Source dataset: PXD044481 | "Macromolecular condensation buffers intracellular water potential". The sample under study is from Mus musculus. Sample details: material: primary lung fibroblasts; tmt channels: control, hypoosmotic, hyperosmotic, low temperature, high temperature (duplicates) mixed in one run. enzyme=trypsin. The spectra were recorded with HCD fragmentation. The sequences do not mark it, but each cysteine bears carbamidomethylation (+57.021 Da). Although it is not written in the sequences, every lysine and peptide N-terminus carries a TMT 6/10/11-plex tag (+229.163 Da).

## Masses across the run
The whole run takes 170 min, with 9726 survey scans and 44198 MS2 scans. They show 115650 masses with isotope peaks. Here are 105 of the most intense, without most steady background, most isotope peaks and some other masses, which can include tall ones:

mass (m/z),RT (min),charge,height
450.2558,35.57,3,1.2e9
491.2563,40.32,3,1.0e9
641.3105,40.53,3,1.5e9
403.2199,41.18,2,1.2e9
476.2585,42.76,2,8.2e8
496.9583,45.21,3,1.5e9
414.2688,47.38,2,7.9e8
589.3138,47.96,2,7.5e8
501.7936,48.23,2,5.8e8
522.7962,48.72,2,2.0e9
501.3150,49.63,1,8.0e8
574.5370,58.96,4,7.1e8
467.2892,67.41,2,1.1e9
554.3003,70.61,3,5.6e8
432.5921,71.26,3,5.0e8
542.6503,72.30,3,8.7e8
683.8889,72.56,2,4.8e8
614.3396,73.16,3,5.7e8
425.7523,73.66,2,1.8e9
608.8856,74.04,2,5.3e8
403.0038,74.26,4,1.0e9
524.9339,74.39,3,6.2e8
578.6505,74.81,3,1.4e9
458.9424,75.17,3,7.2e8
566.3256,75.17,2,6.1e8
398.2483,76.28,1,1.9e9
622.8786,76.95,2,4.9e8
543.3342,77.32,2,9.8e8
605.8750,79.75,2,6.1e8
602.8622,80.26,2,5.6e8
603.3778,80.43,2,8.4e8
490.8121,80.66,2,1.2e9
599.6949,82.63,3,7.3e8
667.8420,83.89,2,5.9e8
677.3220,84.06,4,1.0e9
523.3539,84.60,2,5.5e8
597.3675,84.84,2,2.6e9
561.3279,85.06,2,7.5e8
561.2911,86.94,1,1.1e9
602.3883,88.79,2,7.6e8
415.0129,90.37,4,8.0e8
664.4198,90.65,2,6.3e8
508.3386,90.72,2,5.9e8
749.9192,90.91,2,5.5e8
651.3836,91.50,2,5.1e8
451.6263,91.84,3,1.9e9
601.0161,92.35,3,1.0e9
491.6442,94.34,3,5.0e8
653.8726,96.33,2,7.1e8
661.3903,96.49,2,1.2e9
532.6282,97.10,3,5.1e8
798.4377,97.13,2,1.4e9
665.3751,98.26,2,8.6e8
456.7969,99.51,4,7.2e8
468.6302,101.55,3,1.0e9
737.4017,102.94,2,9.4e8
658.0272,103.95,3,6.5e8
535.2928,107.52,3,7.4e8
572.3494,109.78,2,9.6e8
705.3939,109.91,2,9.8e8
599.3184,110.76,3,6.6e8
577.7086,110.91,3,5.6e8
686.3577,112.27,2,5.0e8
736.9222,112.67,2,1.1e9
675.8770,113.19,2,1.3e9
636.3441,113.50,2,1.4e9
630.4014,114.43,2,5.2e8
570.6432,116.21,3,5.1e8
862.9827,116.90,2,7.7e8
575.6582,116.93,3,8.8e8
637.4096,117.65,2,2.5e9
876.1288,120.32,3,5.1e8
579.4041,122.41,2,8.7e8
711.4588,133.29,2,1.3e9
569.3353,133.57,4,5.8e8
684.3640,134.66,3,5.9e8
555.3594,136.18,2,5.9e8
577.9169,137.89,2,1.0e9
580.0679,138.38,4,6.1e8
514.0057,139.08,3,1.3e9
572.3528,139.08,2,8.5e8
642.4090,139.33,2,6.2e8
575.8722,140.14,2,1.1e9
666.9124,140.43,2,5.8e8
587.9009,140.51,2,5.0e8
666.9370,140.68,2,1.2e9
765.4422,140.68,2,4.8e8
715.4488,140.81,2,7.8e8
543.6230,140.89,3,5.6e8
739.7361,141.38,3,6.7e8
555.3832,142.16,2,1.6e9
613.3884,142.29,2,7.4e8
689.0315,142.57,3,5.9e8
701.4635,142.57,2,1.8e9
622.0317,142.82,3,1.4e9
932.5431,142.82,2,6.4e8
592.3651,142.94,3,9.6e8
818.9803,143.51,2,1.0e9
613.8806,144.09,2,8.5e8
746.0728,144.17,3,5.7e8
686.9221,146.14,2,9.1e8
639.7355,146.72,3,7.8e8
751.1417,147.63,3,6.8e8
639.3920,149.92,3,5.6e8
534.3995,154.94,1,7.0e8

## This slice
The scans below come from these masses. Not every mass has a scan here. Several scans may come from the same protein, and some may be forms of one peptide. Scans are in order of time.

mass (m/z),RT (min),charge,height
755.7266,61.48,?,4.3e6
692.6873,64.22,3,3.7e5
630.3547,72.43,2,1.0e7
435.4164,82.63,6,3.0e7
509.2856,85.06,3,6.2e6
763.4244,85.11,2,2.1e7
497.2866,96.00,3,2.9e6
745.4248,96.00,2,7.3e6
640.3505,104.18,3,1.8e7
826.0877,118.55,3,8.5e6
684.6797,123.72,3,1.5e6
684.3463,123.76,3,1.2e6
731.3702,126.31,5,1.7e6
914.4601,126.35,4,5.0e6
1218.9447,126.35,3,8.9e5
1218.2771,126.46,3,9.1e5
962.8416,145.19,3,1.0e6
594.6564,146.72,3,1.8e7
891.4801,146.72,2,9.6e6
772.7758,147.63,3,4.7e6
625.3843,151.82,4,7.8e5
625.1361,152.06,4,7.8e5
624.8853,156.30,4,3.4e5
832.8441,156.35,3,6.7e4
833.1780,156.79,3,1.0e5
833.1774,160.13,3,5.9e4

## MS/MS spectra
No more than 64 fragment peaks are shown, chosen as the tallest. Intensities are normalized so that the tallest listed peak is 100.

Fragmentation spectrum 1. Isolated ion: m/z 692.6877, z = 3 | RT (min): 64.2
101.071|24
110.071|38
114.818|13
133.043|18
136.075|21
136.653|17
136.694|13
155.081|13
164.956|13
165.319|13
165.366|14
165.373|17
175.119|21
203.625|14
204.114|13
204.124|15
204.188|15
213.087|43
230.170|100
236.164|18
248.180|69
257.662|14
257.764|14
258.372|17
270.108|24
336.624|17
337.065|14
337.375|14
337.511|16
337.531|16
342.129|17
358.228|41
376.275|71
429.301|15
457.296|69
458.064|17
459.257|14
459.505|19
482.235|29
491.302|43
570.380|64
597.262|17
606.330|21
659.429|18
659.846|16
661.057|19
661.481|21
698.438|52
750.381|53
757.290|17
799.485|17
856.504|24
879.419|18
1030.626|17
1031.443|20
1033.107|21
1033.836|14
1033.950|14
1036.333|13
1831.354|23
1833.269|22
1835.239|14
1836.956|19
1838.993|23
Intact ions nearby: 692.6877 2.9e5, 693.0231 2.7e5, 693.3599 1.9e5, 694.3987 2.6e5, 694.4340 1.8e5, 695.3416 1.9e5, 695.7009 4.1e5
Peak assignments: y1 +K (376.275); y2 +D (491.302); y3 +D (606.330); y5 +GS (750.381); y6 +E (879.419); b1 +Q (358.228); b2 +V (457.296); b3 +I (570.380); b4 +Q (698.438); b5 +T (799.485); b6 +G (856.504); a2 (429.301); int GPD (270.108); int PDE (342.129); Q immonium (101.071); tag ion (230.170)
Peptide candidates:
1) QVIQTGPDEEGSDDK (prob. 0.99)

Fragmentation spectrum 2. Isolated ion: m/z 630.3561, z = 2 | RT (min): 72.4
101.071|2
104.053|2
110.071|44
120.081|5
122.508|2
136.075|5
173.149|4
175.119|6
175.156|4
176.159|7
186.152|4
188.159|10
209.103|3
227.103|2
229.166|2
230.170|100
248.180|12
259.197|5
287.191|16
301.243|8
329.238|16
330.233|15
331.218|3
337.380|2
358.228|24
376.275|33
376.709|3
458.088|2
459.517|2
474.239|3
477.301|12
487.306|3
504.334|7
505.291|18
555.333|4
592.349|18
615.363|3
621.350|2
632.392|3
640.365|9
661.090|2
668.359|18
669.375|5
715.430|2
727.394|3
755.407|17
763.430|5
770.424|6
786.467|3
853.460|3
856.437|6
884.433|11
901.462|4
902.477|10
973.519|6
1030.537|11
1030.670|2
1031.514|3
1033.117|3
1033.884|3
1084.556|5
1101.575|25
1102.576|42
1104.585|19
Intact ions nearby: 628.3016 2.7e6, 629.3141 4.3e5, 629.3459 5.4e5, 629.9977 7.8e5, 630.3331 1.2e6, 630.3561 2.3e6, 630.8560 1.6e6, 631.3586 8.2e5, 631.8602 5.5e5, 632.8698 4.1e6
Peak assignments: y1 +K (376.275); y3 +SE (592.349); y5 +FY (902.477); y6 +A (973.519); b1 +G (287.191); b2 +A (358.228); b3 +F (505.291); b4 +Y (668.359); b6 +SE (884.433); y2-H2O (487.306); a1 (259.197); a2 (330.233); a3 (477.301); a4 (640.365); a6 (856.437); parent-H2O(2+) (621.350); F immonium (120.081); Y immonium (136.075); tag ion (230.170)
Peptide candidates:
1) GAFYSEK (prob. 0.99)

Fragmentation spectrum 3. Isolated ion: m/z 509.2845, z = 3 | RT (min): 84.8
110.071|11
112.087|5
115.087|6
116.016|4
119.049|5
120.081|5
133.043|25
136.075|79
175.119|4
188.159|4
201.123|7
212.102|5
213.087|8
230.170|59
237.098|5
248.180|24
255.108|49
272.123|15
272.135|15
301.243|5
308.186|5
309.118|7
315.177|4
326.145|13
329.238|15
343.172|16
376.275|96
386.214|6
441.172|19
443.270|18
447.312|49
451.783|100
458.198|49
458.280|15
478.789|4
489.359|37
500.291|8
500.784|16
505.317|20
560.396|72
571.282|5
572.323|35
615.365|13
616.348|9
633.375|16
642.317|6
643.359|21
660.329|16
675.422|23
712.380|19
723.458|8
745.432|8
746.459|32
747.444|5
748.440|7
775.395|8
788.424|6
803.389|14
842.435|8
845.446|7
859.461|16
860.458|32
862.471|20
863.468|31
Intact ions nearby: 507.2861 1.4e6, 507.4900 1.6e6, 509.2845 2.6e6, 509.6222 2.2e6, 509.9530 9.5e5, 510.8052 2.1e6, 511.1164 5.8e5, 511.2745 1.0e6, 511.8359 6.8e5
Peak assignments: y1 +K (376.275); y2 +L (489.359); y3 +A (560.396); y4 +Y (723.458); b1 +V (329.238); b2 +E (458.280); b3 +N (572.323); b4 +A (643.359); b5 +C (803.389); a1 (301.243); a4 (615.365); a5 (775.395); C(cam) immonium (133.043); Y immonium (136.075); tag ion (230.170)
Peptide candidates:
1) VENACYALK (prob. 0.99)

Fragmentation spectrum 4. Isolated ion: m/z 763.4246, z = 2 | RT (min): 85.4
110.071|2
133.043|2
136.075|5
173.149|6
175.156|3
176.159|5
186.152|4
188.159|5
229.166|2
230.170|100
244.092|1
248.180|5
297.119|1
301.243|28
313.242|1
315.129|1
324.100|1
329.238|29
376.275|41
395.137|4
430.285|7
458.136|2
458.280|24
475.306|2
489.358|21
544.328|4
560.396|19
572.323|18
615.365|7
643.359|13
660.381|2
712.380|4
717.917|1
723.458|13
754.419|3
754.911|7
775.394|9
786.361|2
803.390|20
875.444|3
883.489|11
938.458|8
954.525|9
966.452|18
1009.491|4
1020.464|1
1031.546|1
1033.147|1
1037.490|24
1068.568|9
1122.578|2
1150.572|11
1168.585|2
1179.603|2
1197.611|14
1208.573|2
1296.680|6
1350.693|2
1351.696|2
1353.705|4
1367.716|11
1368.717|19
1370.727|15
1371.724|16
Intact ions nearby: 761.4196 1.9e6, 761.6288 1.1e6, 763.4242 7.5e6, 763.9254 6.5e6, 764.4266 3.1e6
Same neutral mass as scan 3, at another charge. Shared peaks include that scan's b2, b3, b4, b5, y1, y2, y3 and y4.
Peak assignments: y1 +K (376.275); y2 +L (489.358); y3 +A (560.396); y4 +Y (723.458); y5 +C (883.489); y6 +A (954.525); y7 +N (1068.568); y8 +E (1197.611); b1 +V (329.238); b2 +E (458.280); b3 +N (572.323); b4 +A (643.359); b5 +C (803.390); b6 +Y (966.452); b7 +A (1037.490); b8 +L (1150.572); y8-H2O (1179.603); b5-NH3 (786.361); b7-NH3 (1020.464); a1 (301.243); a2 (430.285); a3 (544.328); a4 (615.365); a5 (775.394); a6 (938.458); a7 (1009.491); a8 (1122.578); parent-H2O(2+) (754.419); parent-NH3(2+) (754.911); int EN (244.092); int ENA-H2O (297.119); int ENA (315.129); int CY (324.100); int ACY (395.137); C(cam) immonium (133.043); Y immonium (136.075); tag ion (230.170)
Peptide candidates:
1) VENACYALK (prob. 0.99)

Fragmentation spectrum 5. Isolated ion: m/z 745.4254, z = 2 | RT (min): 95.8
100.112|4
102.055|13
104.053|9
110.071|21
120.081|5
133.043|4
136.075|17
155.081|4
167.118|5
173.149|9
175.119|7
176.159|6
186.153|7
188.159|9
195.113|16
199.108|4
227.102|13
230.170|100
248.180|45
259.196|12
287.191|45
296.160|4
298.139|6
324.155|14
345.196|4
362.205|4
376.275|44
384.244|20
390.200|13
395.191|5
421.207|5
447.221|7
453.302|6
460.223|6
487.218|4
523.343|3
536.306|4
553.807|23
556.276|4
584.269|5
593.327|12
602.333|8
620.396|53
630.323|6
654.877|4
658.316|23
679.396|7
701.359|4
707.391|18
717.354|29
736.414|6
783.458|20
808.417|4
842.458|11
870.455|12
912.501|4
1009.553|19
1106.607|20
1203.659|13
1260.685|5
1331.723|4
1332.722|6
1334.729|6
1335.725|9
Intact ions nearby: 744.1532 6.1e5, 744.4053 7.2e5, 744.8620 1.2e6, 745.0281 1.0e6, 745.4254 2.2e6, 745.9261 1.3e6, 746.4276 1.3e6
Peak assignments: y1 +K (376.275); y2 +F (523.343); y3 +P (620.396); y4 +Y (783.458); y5 +E (912.501); y6 +P (1009.553); y7 +P (1106.607); y7(2+) (553.807); y8 +P (1203.659); y8(2+) (602.333); b1 +G (287.191); b2 +P (384.244); b5 +PPE (707.391); b6 +Y (870.455); y8-H2O(2+) (593.327); a1 (259.196); a3 (453.302); a5 (679.396); a6 (842.458); parent-H2O(2+) (736.414); int PP-CO (167.118); int PP (195.113); int PE-CO (199.108); int PE (227.102); int PPE (324.155); int PPPE (421.207); int PPEY (487.218); int PPPEY (584.269); E immonium (102.055); F immonium (120.081); Y immonium (136.075); tag ion (230.170)
Peptide candidates:
1) GPPPEYPFK (prob. 0.99)

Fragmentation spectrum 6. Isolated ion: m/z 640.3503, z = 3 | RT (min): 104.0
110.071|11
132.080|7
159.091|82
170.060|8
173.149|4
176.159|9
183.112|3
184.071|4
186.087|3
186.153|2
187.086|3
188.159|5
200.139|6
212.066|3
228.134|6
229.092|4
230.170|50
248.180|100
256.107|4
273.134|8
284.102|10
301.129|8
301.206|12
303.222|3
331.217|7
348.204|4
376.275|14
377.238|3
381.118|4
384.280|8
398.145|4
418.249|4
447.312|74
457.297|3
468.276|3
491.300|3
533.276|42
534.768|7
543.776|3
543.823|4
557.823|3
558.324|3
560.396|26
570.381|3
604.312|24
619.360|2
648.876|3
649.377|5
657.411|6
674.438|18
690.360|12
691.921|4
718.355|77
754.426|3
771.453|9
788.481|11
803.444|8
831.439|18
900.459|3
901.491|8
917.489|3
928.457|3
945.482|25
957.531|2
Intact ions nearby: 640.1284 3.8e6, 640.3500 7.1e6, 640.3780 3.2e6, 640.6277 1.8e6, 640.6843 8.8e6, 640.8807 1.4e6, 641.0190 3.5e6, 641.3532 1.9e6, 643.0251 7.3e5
Peak assignments: y1 +K (376.275); y2 +A (447.312); y6 (788.481); b1 +T (331.217); b2 +S (418.249); y6-NH3 (771.453); a1 (303.222); tag ion (230.170)
Peptide candidates:
1) TSQNREGEANGVAK (prob. 0.85)
2) something unlisted (prob. 0.15)

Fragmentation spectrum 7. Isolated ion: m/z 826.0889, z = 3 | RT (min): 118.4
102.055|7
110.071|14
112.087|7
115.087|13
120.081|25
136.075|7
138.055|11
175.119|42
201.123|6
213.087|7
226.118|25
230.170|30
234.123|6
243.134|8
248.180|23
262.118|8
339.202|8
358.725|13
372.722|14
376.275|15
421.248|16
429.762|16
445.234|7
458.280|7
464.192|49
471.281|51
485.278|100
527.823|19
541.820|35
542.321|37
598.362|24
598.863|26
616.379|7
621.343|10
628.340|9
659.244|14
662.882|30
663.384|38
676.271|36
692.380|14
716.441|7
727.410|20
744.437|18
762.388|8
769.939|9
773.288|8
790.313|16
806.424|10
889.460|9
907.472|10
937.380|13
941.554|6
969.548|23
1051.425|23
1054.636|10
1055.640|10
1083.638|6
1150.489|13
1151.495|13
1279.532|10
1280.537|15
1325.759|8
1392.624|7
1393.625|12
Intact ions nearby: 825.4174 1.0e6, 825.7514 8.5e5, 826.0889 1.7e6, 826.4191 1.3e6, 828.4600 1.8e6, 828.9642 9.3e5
Peak assignments: no assignments
Peptide candidates: not identified

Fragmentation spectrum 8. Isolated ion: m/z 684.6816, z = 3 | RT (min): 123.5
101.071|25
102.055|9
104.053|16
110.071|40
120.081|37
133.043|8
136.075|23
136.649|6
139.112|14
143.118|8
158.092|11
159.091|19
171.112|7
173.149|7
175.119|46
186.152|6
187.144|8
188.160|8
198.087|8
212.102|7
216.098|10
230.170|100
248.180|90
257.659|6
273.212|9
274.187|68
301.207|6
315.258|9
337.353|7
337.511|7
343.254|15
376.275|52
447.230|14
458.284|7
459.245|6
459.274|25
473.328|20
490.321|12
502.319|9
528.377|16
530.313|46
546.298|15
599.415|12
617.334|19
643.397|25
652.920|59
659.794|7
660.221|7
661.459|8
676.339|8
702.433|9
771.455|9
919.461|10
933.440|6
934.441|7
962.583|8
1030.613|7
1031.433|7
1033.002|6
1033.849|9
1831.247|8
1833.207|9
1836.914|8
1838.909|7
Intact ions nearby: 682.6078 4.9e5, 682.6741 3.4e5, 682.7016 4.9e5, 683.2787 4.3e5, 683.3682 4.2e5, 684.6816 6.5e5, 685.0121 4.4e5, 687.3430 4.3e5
Peak assignments: y1 +R (175.119); y2 +V (274.187); y5 +WTD (676.339); y7 +QE (933.440); b2 +TQ (459.274); b3 +A (530.313); b4 +L (643.397); b5 +Q (771.455); y1-NH3 (158.092); a3 (502.319); Q immonium (101.071); E immonium (102.055); M immonium (104.053); W immonium (159.091); tag ion (230.170); y7 13C (934.441)
Peptide candidates:
1) TQALQNTMQEWTDVR with an M+2 precursor (prob. 0.98)

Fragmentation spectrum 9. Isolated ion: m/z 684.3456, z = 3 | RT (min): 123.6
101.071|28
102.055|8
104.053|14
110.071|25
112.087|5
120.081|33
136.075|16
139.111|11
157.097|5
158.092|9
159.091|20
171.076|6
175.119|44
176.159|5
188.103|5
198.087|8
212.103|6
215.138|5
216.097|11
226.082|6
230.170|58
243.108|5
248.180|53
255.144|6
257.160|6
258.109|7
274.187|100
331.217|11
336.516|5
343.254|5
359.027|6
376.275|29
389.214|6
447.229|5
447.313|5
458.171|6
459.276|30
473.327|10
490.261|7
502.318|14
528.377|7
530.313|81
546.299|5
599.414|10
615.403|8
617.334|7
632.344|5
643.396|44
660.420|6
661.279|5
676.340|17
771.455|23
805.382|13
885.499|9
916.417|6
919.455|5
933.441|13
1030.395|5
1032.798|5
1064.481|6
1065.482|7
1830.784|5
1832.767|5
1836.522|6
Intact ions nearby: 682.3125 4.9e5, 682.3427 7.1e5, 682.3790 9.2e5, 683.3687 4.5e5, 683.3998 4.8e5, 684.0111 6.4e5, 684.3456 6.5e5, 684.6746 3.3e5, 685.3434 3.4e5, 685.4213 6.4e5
Peak assignments: y1 +R (175.119); y2 +V (274.187); y3 +D (389.214); y4 +T (490.261); y5 +W (676.340); y6 +E (805.382); y7 +Q (933.441); y8 +M (1064.481); b1 +T (331.217); b2 +Q (459.276); b3 +A (530.313); b4 +L (643.396); b5 +Q (771.455); b6 +N (885.499); y1-NH3 (158.092); y2-NH3 (257.160); y7-NH3 (916.417); a3 (502.318); a4 (615.403); int NT-CO (188.103); int NT-H2O (198.087); int NT (216.097); int QN (243.108); int QE (258.109); Q immonium (101.071); E immonium (102.055); M immonium (104.053); R-NH3 immonium (112.087); W immonium (159.091); tag ion (230.170); y8 13C (1065.482)
Peptide candidates:
1) TQALQNTMQEWTDVR with an M+1 precursor (prob. 0.99)

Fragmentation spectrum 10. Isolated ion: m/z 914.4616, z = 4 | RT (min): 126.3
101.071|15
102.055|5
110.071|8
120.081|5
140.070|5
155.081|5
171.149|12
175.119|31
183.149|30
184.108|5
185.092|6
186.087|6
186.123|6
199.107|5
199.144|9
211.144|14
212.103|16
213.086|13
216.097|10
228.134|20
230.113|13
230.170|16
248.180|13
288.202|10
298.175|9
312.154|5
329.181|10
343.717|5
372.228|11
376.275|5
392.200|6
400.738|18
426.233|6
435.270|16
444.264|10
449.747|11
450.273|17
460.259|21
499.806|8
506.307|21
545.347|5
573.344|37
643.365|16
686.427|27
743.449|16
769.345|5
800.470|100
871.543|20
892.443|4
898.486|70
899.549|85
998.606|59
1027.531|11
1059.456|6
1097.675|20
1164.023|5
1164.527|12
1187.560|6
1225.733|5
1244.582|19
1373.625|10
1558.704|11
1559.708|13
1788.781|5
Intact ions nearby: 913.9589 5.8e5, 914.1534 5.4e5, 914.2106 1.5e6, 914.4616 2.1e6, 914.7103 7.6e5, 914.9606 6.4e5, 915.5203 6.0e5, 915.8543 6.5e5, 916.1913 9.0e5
Peak assignments: y1 +R (175.119); y2 +L (288.202); y3 +F (435.270); y4 +A (506.307); y5 +H (643.365); y8 +PGT (898.486); y8(2+) (449.747); y9 +E (1027.531); y10 +C (1187.560); y11 +G (1244.582); y12 +E (1373.625); y14 +GQ (1558.704); y22(2+) (1164.023); b2 +TE (460.259); b3 +I (573.344); b4 +I (686.427); b5 +G (743.449); b6 +G (800.470); b8 +VV (998.606); b9 +V (1097.675); b10 +Q (1225.733); a3 (545.347); int PG (155.081); int VV-CO (171.149); int PI-CO (183.149); int GQ (186.087); int TP (199.107); int VV (199.144); int PI (211.144); int QT-H2O (212.103); int SQ (216.097); int VQ (228.134); int QT (230.113); int PIS (298.175); int VQT (329.181); int VQTP (426.233); Q immonium (101.071); E immonium (102.055); H immonium (110.071); F immonium (120.081); tag ion (230.170); y22(2+) 13C (1164.527); y14 13C (1559.708)
Peptide candidates:
1) TEIIGGVVVQTPISQNGGDGQEGCEPGTHAFLR with an M+2 precursor (prob. 0.85)
2) TEIIGGVVVQTPISQN(deam)GGDGQEGCEPGTHAFLR with an M+1 precursor (prob. 0.10)

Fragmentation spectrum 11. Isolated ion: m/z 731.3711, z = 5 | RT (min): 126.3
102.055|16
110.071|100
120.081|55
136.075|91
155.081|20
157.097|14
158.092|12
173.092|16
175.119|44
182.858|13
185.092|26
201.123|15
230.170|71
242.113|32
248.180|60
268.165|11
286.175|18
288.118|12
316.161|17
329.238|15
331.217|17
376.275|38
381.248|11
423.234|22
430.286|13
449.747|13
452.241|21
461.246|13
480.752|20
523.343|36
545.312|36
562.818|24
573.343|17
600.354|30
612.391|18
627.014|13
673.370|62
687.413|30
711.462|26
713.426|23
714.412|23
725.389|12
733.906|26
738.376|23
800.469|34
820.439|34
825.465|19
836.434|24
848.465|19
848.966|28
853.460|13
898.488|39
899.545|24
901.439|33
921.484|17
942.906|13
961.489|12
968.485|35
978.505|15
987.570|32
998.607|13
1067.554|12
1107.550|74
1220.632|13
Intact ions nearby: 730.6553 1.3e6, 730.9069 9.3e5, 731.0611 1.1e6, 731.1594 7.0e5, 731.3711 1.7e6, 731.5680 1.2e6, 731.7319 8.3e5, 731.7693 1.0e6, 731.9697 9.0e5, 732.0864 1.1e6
Peak assignments: y1 +R (175.119); y8 (898.488); y8(2+) (449.747); b1 +T (331.217); b3 +EI (573.343); b6 +IGG (800.469); b7 +V (899.545); b8 +V (998.607); y1-NH3 (158.092); y18-NH3(2+) (942.906); E immonium (102.055); H immonium (110.071); F immonium (120.081); tag ion (230.170)
Peptide candidates:
1) TEIIGGVVVQTPISQNGGDGQEGCEPGTHAFLR (prob. 0.60)
2) something unlisted (prob. 0.40)

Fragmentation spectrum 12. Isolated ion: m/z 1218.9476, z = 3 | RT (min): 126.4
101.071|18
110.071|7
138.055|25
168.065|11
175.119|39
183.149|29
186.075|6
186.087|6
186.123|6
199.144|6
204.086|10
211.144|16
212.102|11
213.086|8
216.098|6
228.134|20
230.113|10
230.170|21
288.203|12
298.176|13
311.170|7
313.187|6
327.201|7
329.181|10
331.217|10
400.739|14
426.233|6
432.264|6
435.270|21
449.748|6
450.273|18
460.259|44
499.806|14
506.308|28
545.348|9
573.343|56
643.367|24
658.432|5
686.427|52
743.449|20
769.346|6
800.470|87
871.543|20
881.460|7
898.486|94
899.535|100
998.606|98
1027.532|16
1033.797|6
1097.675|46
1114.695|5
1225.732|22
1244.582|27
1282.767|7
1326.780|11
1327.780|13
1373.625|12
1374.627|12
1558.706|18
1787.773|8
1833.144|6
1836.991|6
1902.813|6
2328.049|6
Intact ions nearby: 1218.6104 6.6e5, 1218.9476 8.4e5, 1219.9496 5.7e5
Peak assignments: y1 +R (175.119); y2 +L (288.203); y3 +F (435.270); y4 +A (506.308); y5 +H (643.367); y8 +PGT (898.486); y8(2+) (449.748); y9 +E (1027.532); y11 +GC (1244.582); y12 +E (1373.625); y14 +GQ (1558.706); y17 +GGD (1787.773); b1 +T (331.217); b2 +E (460.259); b3 +I (573.343); b4 +I (686.427); b5 +G (743.449); b6 +G (800.470); b7 +V (899.535); b8 +V (998.606); b9 +V (1097.675); b10 +Q (1225.732); b11 +T (1326.780); y8-NH3 (881.460); a2 (432.264); a3 (545.348); a4 (658.432); a7 (871.543); int PI-CO (183.149); int GQ (186.087); int VV (199.144); int PI (211.144); int QT-H2O (212.102); int SQ (216.098); int VQ (228.134); int QT (230.113); int PIS (298.176); int VQT-H2O (311.170); int GGVV (313.187); int VVQ (327.201); int VQT (329.181); int VQTP (426.233); Q immonium (101.071); H immonium (110.071); tag ion (230.170); b11 13C (1327.780); y12 13C (1374.627)
Peptide candidates:
1) TEIIGGVVVQTPISQNGGDGQEGCEPGTHAFLR with an M+2 precursor (prob. 0.75)
2) TEIIGGVVVQTPISQN(deam)GGDGQEGCEPGTHAFLR with an M+1 precursor (prob. 0.20)

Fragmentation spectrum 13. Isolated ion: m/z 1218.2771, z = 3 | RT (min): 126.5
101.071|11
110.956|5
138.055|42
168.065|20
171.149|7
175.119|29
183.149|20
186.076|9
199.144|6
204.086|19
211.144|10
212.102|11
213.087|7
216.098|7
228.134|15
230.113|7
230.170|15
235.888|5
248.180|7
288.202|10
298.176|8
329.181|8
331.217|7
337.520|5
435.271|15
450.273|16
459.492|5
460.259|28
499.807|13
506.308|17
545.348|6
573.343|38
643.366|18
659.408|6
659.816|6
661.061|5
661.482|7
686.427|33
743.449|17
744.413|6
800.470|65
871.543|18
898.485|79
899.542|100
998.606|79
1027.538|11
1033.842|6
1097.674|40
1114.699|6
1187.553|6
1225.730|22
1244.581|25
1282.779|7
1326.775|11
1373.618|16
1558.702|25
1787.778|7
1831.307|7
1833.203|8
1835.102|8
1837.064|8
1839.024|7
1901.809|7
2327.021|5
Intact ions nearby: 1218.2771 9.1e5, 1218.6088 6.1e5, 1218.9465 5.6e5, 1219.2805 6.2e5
Peak assignments: y1 +R (175.119); y2 +L (288.202); y3 +F (435.271); y4 +A (506.308); y5 +H (643.366); y6 +T (744.413); y8 +PG (898.485); y9 +E (1027.538); y10 +C (1187.553); y11 +G (1244.581); y12 +E (1373.618); y14 +GQ (1558.702); y17 +GGD (1787.778); y18 +N (1901.809); b1 +T (331.217); b2 +E (460.259); b3 +I (573.343); b4 +I (686.427); b5 +G (743.449); b6 +G (800.470); b7 +V (899.542); b8 +V (998.606); b9 +V (1097.674); b10 +Q (1225.730); b11 +T (1326.775); a3 (545.348); a7 (871.543); int VV-CO (171.149); int PI-CO (183.149); int VV (199.144); int PI (211.144); int QT-H2O (212.102); int SQ (216.098); int VQ (228.134); int QT (230.113); int PIS (298.176); int VQT (329.181); Q immonium (101.071); tag ion (230.170)
Peptide candidates:
1) TEIIGGVVVQTPISQNGGDGQEGCEPGTHAFLR (prob. 0.99)

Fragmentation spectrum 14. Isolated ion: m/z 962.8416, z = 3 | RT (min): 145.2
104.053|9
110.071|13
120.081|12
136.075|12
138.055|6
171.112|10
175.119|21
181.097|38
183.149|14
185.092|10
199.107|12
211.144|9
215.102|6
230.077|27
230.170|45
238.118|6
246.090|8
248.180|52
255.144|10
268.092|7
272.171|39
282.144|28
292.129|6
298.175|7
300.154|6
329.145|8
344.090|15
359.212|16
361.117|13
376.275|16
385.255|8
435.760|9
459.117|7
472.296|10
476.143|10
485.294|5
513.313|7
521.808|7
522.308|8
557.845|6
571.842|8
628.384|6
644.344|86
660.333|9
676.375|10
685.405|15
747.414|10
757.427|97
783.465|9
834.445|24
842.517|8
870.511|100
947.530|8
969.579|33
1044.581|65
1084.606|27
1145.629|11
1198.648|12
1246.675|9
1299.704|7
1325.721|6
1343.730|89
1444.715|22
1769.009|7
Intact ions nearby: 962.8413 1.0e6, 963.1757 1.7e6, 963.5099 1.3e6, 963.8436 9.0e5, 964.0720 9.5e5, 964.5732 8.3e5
Peak assignments: y1 +R (175.119); y2 +P (272.171); y3 +I (385.255); y4 +Q (513.313); y5 +Y (676.375); y6 +A (747.414); y7 +S (834.445); y8 +L (947.530); y9 +P (1044.581); y10 +T (1145.629); y11 +T (1246.675); y12 +P (1343.730); b1 +E (359.212); b2 +L (472.296); b4 +GD (644.344); b5 +L (757.427); b6 +L (870.511); b7 +V (969.579); b8 +D (1084.606); b9 +N (1198.648); b11 +MD (1444.715); y2-NH3 (255.144); y12-H2O (1325.721); a6 (842.517); int LG (171.112); int PT-H2O (181.097); int PL-CO (183.149); int PT (199.107); int PL (211.144); int VD (215.102); int DN (230.077); int NM (246.090); int PTT-H2O (282.144); int YQ (292.129); int VPT (298.175); int PTT (300.154); int VDN (329.145); int DNM (361.117); int DNMD (476.143); int PLSAYQ (660.333); M immonium (104.053); Y immonium (136.075); tag ion (230.170)
Peptide candidates:
1) ELGDLLVDNMDVPTTPLSAYQIPR (prob. 0.99)

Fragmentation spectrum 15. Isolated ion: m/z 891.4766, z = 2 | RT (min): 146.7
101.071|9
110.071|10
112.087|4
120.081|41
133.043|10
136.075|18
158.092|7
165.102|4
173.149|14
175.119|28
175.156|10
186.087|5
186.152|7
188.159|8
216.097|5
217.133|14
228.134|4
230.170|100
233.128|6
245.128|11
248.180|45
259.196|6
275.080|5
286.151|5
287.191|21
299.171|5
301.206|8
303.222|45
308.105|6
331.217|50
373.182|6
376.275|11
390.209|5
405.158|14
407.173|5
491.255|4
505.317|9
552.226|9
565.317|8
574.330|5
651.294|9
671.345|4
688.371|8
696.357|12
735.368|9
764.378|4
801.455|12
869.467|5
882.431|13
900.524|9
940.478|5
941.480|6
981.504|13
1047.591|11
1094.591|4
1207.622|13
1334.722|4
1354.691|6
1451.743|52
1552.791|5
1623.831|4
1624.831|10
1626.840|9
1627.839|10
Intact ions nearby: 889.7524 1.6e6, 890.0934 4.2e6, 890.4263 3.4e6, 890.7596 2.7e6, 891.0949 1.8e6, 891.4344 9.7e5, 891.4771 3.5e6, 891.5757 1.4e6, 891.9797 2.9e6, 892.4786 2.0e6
Peak assignments: y1 +R (175.119); y3 +SQ (390.209); y5 +AL (574.330); y6 +N (688.371); y7 +I (801.455); y8 +V (900.524); y9 +F (1047.591); y10 +C (1207.622); y11 +F (1354.691); y12 +P (1451.743); b1 +T (331.217); b4 +PFC (735.368); b5 +F (882.431); b6 +V (981.504); b7 +I (1094.591); y1-NH3 (158.092); y2-NH3 (286.151); y3-NH3 (373.182); y6-NH3 (671.345); a1 (303.222); int NA (186.087); int SQ (216.097); int PF-CO (217.133); int IN (228.134); int PF (245.128); int INA (299.171); int FC (308.105); int PFC (405.158); int CFV (407.173); int PFCF (552.226); int PFCFV (651.294); int PFCFVI (764.378); Q immonium (101.071); R-NH3 immonium (112.087); F immonium (120.081); C(cam) immonium (133.043); tag ion (230.170)
Peptide candidates:
1) TPFCFVINALSQR (prob. 0.99)

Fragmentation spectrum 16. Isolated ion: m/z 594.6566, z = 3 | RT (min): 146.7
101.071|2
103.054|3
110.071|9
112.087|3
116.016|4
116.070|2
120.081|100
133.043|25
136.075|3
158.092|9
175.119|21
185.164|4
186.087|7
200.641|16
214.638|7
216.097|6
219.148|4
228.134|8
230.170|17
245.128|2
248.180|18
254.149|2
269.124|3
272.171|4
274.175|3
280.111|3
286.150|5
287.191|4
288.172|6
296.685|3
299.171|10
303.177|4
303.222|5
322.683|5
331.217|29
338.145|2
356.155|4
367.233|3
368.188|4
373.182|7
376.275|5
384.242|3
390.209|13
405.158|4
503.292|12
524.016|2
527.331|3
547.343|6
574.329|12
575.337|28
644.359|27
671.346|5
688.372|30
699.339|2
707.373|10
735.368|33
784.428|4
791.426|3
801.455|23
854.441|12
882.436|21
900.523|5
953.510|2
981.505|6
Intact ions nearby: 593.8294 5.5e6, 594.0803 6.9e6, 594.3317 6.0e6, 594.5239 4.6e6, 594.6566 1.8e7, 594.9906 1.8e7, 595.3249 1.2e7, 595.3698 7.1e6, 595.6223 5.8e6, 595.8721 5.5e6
The same neutral mass as scan 15, in a different charge state and at about the same time. Recurring here: that scan's b5, b6, y1, y3, y5, y6, y7 and y8.
Peak assignments: y1 +R (175.119); y2 +Q (303.177); y3 +S (390.209); y4 +L (503.292); y5 +A (574.329); y6 +N (688.372); y7 +I (801.455); y8 +V (900.523); b1 +T (331.217); b3 +PF (575.337); b4 +C (735.368); b5 +F (882.436); b6 +V (981.505); y1-NH3 (158.092); y2-NH3 (286.150); y3-NH3 (373.182); y6-NH3 (671.346); y7-NH3 (784.428); a1 (303.222); a3 (547.343); a4 (707.373); a5 (854.441); a6 (953.510); int NA (186.087); int SQ (216.097); int IN (228.134); int PF (245.128); int INA (299.171); int PFC (405.158); Q immonium (101.071); R-NH3 immonium (112.087); F immonium (120.081); C(cam) immonium (133.043); tag ion (230.170)
Peptide candidates:
1) TPFCFVINALSQR (prob. 0.99)

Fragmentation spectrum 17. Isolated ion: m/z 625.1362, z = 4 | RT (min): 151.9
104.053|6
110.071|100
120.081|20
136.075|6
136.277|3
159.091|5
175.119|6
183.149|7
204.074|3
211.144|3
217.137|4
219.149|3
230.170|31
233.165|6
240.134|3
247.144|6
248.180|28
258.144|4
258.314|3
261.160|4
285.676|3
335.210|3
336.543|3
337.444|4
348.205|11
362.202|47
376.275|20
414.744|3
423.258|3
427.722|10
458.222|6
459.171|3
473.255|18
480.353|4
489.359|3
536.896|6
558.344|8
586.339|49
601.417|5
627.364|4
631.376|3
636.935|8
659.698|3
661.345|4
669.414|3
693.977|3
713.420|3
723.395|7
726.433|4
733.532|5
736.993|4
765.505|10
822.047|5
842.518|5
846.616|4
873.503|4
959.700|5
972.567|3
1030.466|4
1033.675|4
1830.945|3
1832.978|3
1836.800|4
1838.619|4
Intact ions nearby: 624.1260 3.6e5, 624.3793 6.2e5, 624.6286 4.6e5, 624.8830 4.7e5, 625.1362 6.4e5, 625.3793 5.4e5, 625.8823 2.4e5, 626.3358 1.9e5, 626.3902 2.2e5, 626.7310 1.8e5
Peak assignments: y1 +K (376.275); y2 +K (733.532); y3 +L (846.616); y4 +L (959.700); y4(2+) (480.353); y5(2+) +I (536.896); y6(2+) +E (601.417); y7(2+) +A (636.935); y9(2+) +SL (736.993); y10(2+) +G (765.505); y11(2+) +I (822.047); b3 +DGA (473.255); b4 +L (586.339); b5 +H (723.395); b5(2+) (362.202); b6(2+) +M (427.722); a4 (558.344); int IGS-H2O (240.134); int IGS (258.144); M immonium (104.053); H immonium (110.071); tag ion (230.170)
Peptide candidates:
1) DGALHMIGSLAEILLKK with an M+1 precursor (prob. 0.99)

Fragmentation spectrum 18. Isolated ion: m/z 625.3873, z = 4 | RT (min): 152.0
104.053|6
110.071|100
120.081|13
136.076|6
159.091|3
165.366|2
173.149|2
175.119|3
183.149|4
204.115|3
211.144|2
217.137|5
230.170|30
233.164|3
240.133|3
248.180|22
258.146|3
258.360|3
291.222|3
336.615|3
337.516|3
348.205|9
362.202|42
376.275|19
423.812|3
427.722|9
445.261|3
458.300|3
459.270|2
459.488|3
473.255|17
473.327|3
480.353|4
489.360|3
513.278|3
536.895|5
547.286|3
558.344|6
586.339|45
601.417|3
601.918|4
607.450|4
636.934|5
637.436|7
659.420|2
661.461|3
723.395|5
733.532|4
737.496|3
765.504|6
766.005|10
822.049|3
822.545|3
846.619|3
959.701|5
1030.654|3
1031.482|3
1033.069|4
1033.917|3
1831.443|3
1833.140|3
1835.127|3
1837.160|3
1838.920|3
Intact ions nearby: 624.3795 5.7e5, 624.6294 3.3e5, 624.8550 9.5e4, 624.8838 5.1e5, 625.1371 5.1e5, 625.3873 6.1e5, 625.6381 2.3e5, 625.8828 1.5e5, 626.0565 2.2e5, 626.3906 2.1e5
Peak assignments: y1 +K (376.275); y2 +K (733.532); y3 +L (846.619); y3(2+) (423.812); y4 +L (959.701); y4(2+) (480.353); y5(2+) +I (536.895); y6(2+) +E (601.417); y7(2+) +A (636.934); y10(2+) +GSL (765.504); y11(2+) +I (822.049); b3 +DGA (473.255); b4 +L (586.339); b5 +H (723.395); b5(2+) (362.202); b6(2+) +M (427.722); b9-H2O(2+) (547.286); a3 (445.261); a4 (558.344); int IGS-H2O (240.133); int IGS (258.146); M immonium (104.053); H immonium (110.071); tag ion (230.170); y6(2+) 13C (601.918); y7(2+) 13C (637.436); y10(2+) 13C (766.005); y11(2+) 13C (822.545)
Peptide candidates:
1) DGALHMIGSLAEILLKK with an M+2 precursor (prob. 0.99)

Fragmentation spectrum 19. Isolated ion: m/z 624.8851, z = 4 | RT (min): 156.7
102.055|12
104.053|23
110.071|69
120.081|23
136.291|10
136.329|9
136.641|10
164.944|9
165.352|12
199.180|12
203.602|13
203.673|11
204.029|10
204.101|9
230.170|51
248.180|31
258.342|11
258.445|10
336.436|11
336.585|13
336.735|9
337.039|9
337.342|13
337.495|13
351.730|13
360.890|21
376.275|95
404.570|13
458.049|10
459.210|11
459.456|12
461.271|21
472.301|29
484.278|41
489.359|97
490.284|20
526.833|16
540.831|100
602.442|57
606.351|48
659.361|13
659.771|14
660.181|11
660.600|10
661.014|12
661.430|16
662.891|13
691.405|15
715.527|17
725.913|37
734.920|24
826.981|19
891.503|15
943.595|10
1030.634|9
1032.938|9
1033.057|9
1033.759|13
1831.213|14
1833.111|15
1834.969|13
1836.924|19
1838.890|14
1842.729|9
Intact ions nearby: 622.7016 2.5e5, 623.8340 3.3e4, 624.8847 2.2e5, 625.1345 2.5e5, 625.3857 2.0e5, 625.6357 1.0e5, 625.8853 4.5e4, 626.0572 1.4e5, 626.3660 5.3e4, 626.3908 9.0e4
Peak assignments: y1 +K (376.275); y2 +L (489.359); y3 +L (602.442); y4 +I (715.527); b2(2+) +KD (351.730); b5 +GAL (943.595); b5(2+) (472.301); b6(2+) +H (540.831); b6(3+) (360.890); b7(2+) +M (606.351); b7(3+) (404.570); b8(2+) +I (662.891); b9(2+) +G (691.405); b9(3+) (461.271); b10(2+) +S (734.920); b10(3+) (490.284); b12(2+) +LA (826.981); b13(2+) +E (891.503); b10-H2O(2+) (725.913); E immonium (102.055); M immonium (104.053); H immonium (110.071); tag ion (230.170)
Peptide candidates:
1) KDGALHMIGSLAEILLK (prob. 0.99)

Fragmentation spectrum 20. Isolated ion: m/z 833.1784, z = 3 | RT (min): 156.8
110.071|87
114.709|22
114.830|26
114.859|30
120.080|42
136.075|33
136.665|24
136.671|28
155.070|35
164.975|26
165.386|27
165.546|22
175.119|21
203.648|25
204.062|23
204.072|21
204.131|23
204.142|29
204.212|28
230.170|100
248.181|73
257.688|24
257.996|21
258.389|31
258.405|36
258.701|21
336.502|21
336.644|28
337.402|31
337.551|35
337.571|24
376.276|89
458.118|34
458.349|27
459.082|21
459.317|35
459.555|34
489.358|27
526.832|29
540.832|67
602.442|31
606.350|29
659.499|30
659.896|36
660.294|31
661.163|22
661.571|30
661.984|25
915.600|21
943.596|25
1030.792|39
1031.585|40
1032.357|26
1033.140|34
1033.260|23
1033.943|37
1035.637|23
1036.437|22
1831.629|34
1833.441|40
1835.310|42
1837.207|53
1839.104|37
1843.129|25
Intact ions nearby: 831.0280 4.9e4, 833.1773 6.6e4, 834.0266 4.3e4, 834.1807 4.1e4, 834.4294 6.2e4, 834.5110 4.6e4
Peak assignments: y1 +K (376.276); y2 +L (489.358); y3 +L (602.442); y6 +AEI (915.600); b5 (943.596); b6(2+) +H (540.832); b7(2+) +M (606.350); H immonium (110.071); tag ion (230.170)
Peptide candidates:
1) KDGALHMIGSLAEILLK with an M+1 precursor (prob. 0.85)
2) something unlisted (prob. 0.15)

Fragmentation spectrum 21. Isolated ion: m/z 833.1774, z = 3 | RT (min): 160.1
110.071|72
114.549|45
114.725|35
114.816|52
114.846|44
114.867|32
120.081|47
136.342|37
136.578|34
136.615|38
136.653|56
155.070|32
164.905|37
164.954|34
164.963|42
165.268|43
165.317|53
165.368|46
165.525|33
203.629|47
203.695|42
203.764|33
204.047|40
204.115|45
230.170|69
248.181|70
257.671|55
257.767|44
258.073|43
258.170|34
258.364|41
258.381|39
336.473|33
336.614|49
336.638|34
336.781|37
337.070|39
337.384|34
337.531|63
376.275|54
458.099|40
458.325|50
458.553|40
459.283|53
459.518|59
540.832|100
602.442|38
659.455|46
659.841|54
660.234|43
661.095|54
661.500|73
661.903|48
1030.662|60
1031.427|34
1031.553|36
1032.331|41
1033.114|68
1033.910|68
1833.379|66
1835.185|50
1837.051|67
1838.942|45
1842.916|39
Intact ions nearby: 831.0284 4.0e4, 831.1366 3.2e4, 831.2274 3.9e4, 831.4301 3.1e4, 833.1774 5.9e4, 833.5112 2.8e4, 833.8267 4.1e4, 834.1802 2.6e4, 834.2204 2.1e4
Peak assignments: y1 +K (376.275); y3 +LL (602.442); b6(2+) (540.832); H immonium (110.071); tag ion (230.170)
Peptide candidates:
1) KDGALHMIGSLAEILLK with an M+1 precursor (prob. 0.25)
2) something unlisted (prob. 0.75)

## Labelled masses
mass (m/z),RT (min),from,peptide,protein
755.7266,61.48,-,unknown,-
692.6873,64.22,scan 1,QVIQTGPDEEGSDDK,Ipo7
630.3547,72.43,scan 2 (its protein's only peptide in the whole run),GAFYSEK,Smpdl3b (rests on one peptide)
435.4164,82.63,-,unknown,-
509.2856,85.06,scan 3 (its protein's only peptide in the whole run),VENACYALK,Tsnax (rests on one peptide)
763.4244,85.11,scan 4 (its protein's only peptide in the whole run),VENACYALK,Tsnax (rests on one peptide)
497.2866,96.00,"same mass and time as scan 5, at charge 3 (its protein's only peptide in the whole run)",GPPPEYPFK,Amotl1 (or a close relative) (rests on one peptide)
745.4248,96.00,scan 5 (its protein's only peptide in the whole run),GPPPEYPFK,Amotl1 (or a close relative) (rests on one peptide)
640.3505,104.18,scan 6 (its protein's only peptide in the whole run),TSQNREGEANGVAK,Stat1 (rests on one peptide)
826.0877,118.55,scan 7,unknown,-
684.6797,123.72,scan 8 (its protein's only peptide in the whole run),TQALQNTMQEWTDVR with an M+2 precursor,Gab2 (rests on one peptide)
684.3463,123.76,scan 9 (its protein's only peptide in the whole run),TQALQNTMQEWTDVR with an M+1 precursor,Gab2 (rests on one peptide)
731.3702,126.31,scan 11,TEIIGGVVVQTPISQNGGDGQEGCEPGTHAFLR (uncertain),"Plekha2, if the peptide is right"
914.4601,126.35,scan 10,TEIIGGVVVQTPISQNGGDGQEGCEPGTHAFLR with an M+2 precursor,Plekha2
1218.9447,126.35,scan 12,TEIIGGVVVQTPISQNGGDGQEGCEPGTHAFLR with an M+2 precursor (uncertain),Plekha2
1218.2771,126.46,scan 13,TEIIGGVVVQTPISQNGGDGQEGCEPGTHAFLR,Plekha2
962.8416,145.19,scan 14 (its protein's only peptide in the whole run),ELGDLLVDNMDVPTTPLSAYQIPR,Gab2 (rests on one peptide)
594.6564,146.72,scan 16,TPFCFVINALSQR,Plekha2
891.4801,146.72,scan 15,TPFCFVINALSQR,Plekha2
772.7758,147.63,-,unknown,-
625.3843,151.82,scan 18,DGALHMIGSLAEILLKK with an M+2 precursor,Ipo7
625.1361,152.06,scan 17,DGALHMIGSLAEILLKK with an M+1 precursor,Ipo7
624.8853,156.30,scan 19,KDGALHMIGSLAEILLK,Ipo7
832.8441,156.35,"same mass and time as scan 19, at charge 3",KDGALHMIGSLAEILLK,Ipo7
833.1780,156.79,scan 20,KDGALHMIGSLAEILLK with an M+1 precursor,Ipo7
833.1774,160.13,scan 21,KDGALHMIGSLAEILLK with an M+1 precursor (only a guess),"Ipo7, if the peptide is right"

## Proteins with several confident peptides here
- Scans 1, 17, 18, 19 and 20: 3 peptides of Importin-7 (Ipo7, Q9EPL8). These scans cover residues 429-446 and 590-604 of its 1038 residues. Scan 21 may belong here too.
- Scans 8, 9 and 14: 2 peptides of GRB2-associated-binding protein 2 (Gab2, Q9Z1S8). These scans cover residues 302-325 and 640-654 of its 665 residues.
- Scans 10, 12, 13, 15 and 16: 2 peptides of Pleckstrin homology domain-containing family A member 2 (Plekha2, Q9ERS5). These scans cover residues 78-90 and 148-180 of its 425 residues. Scan 11 may belong here too.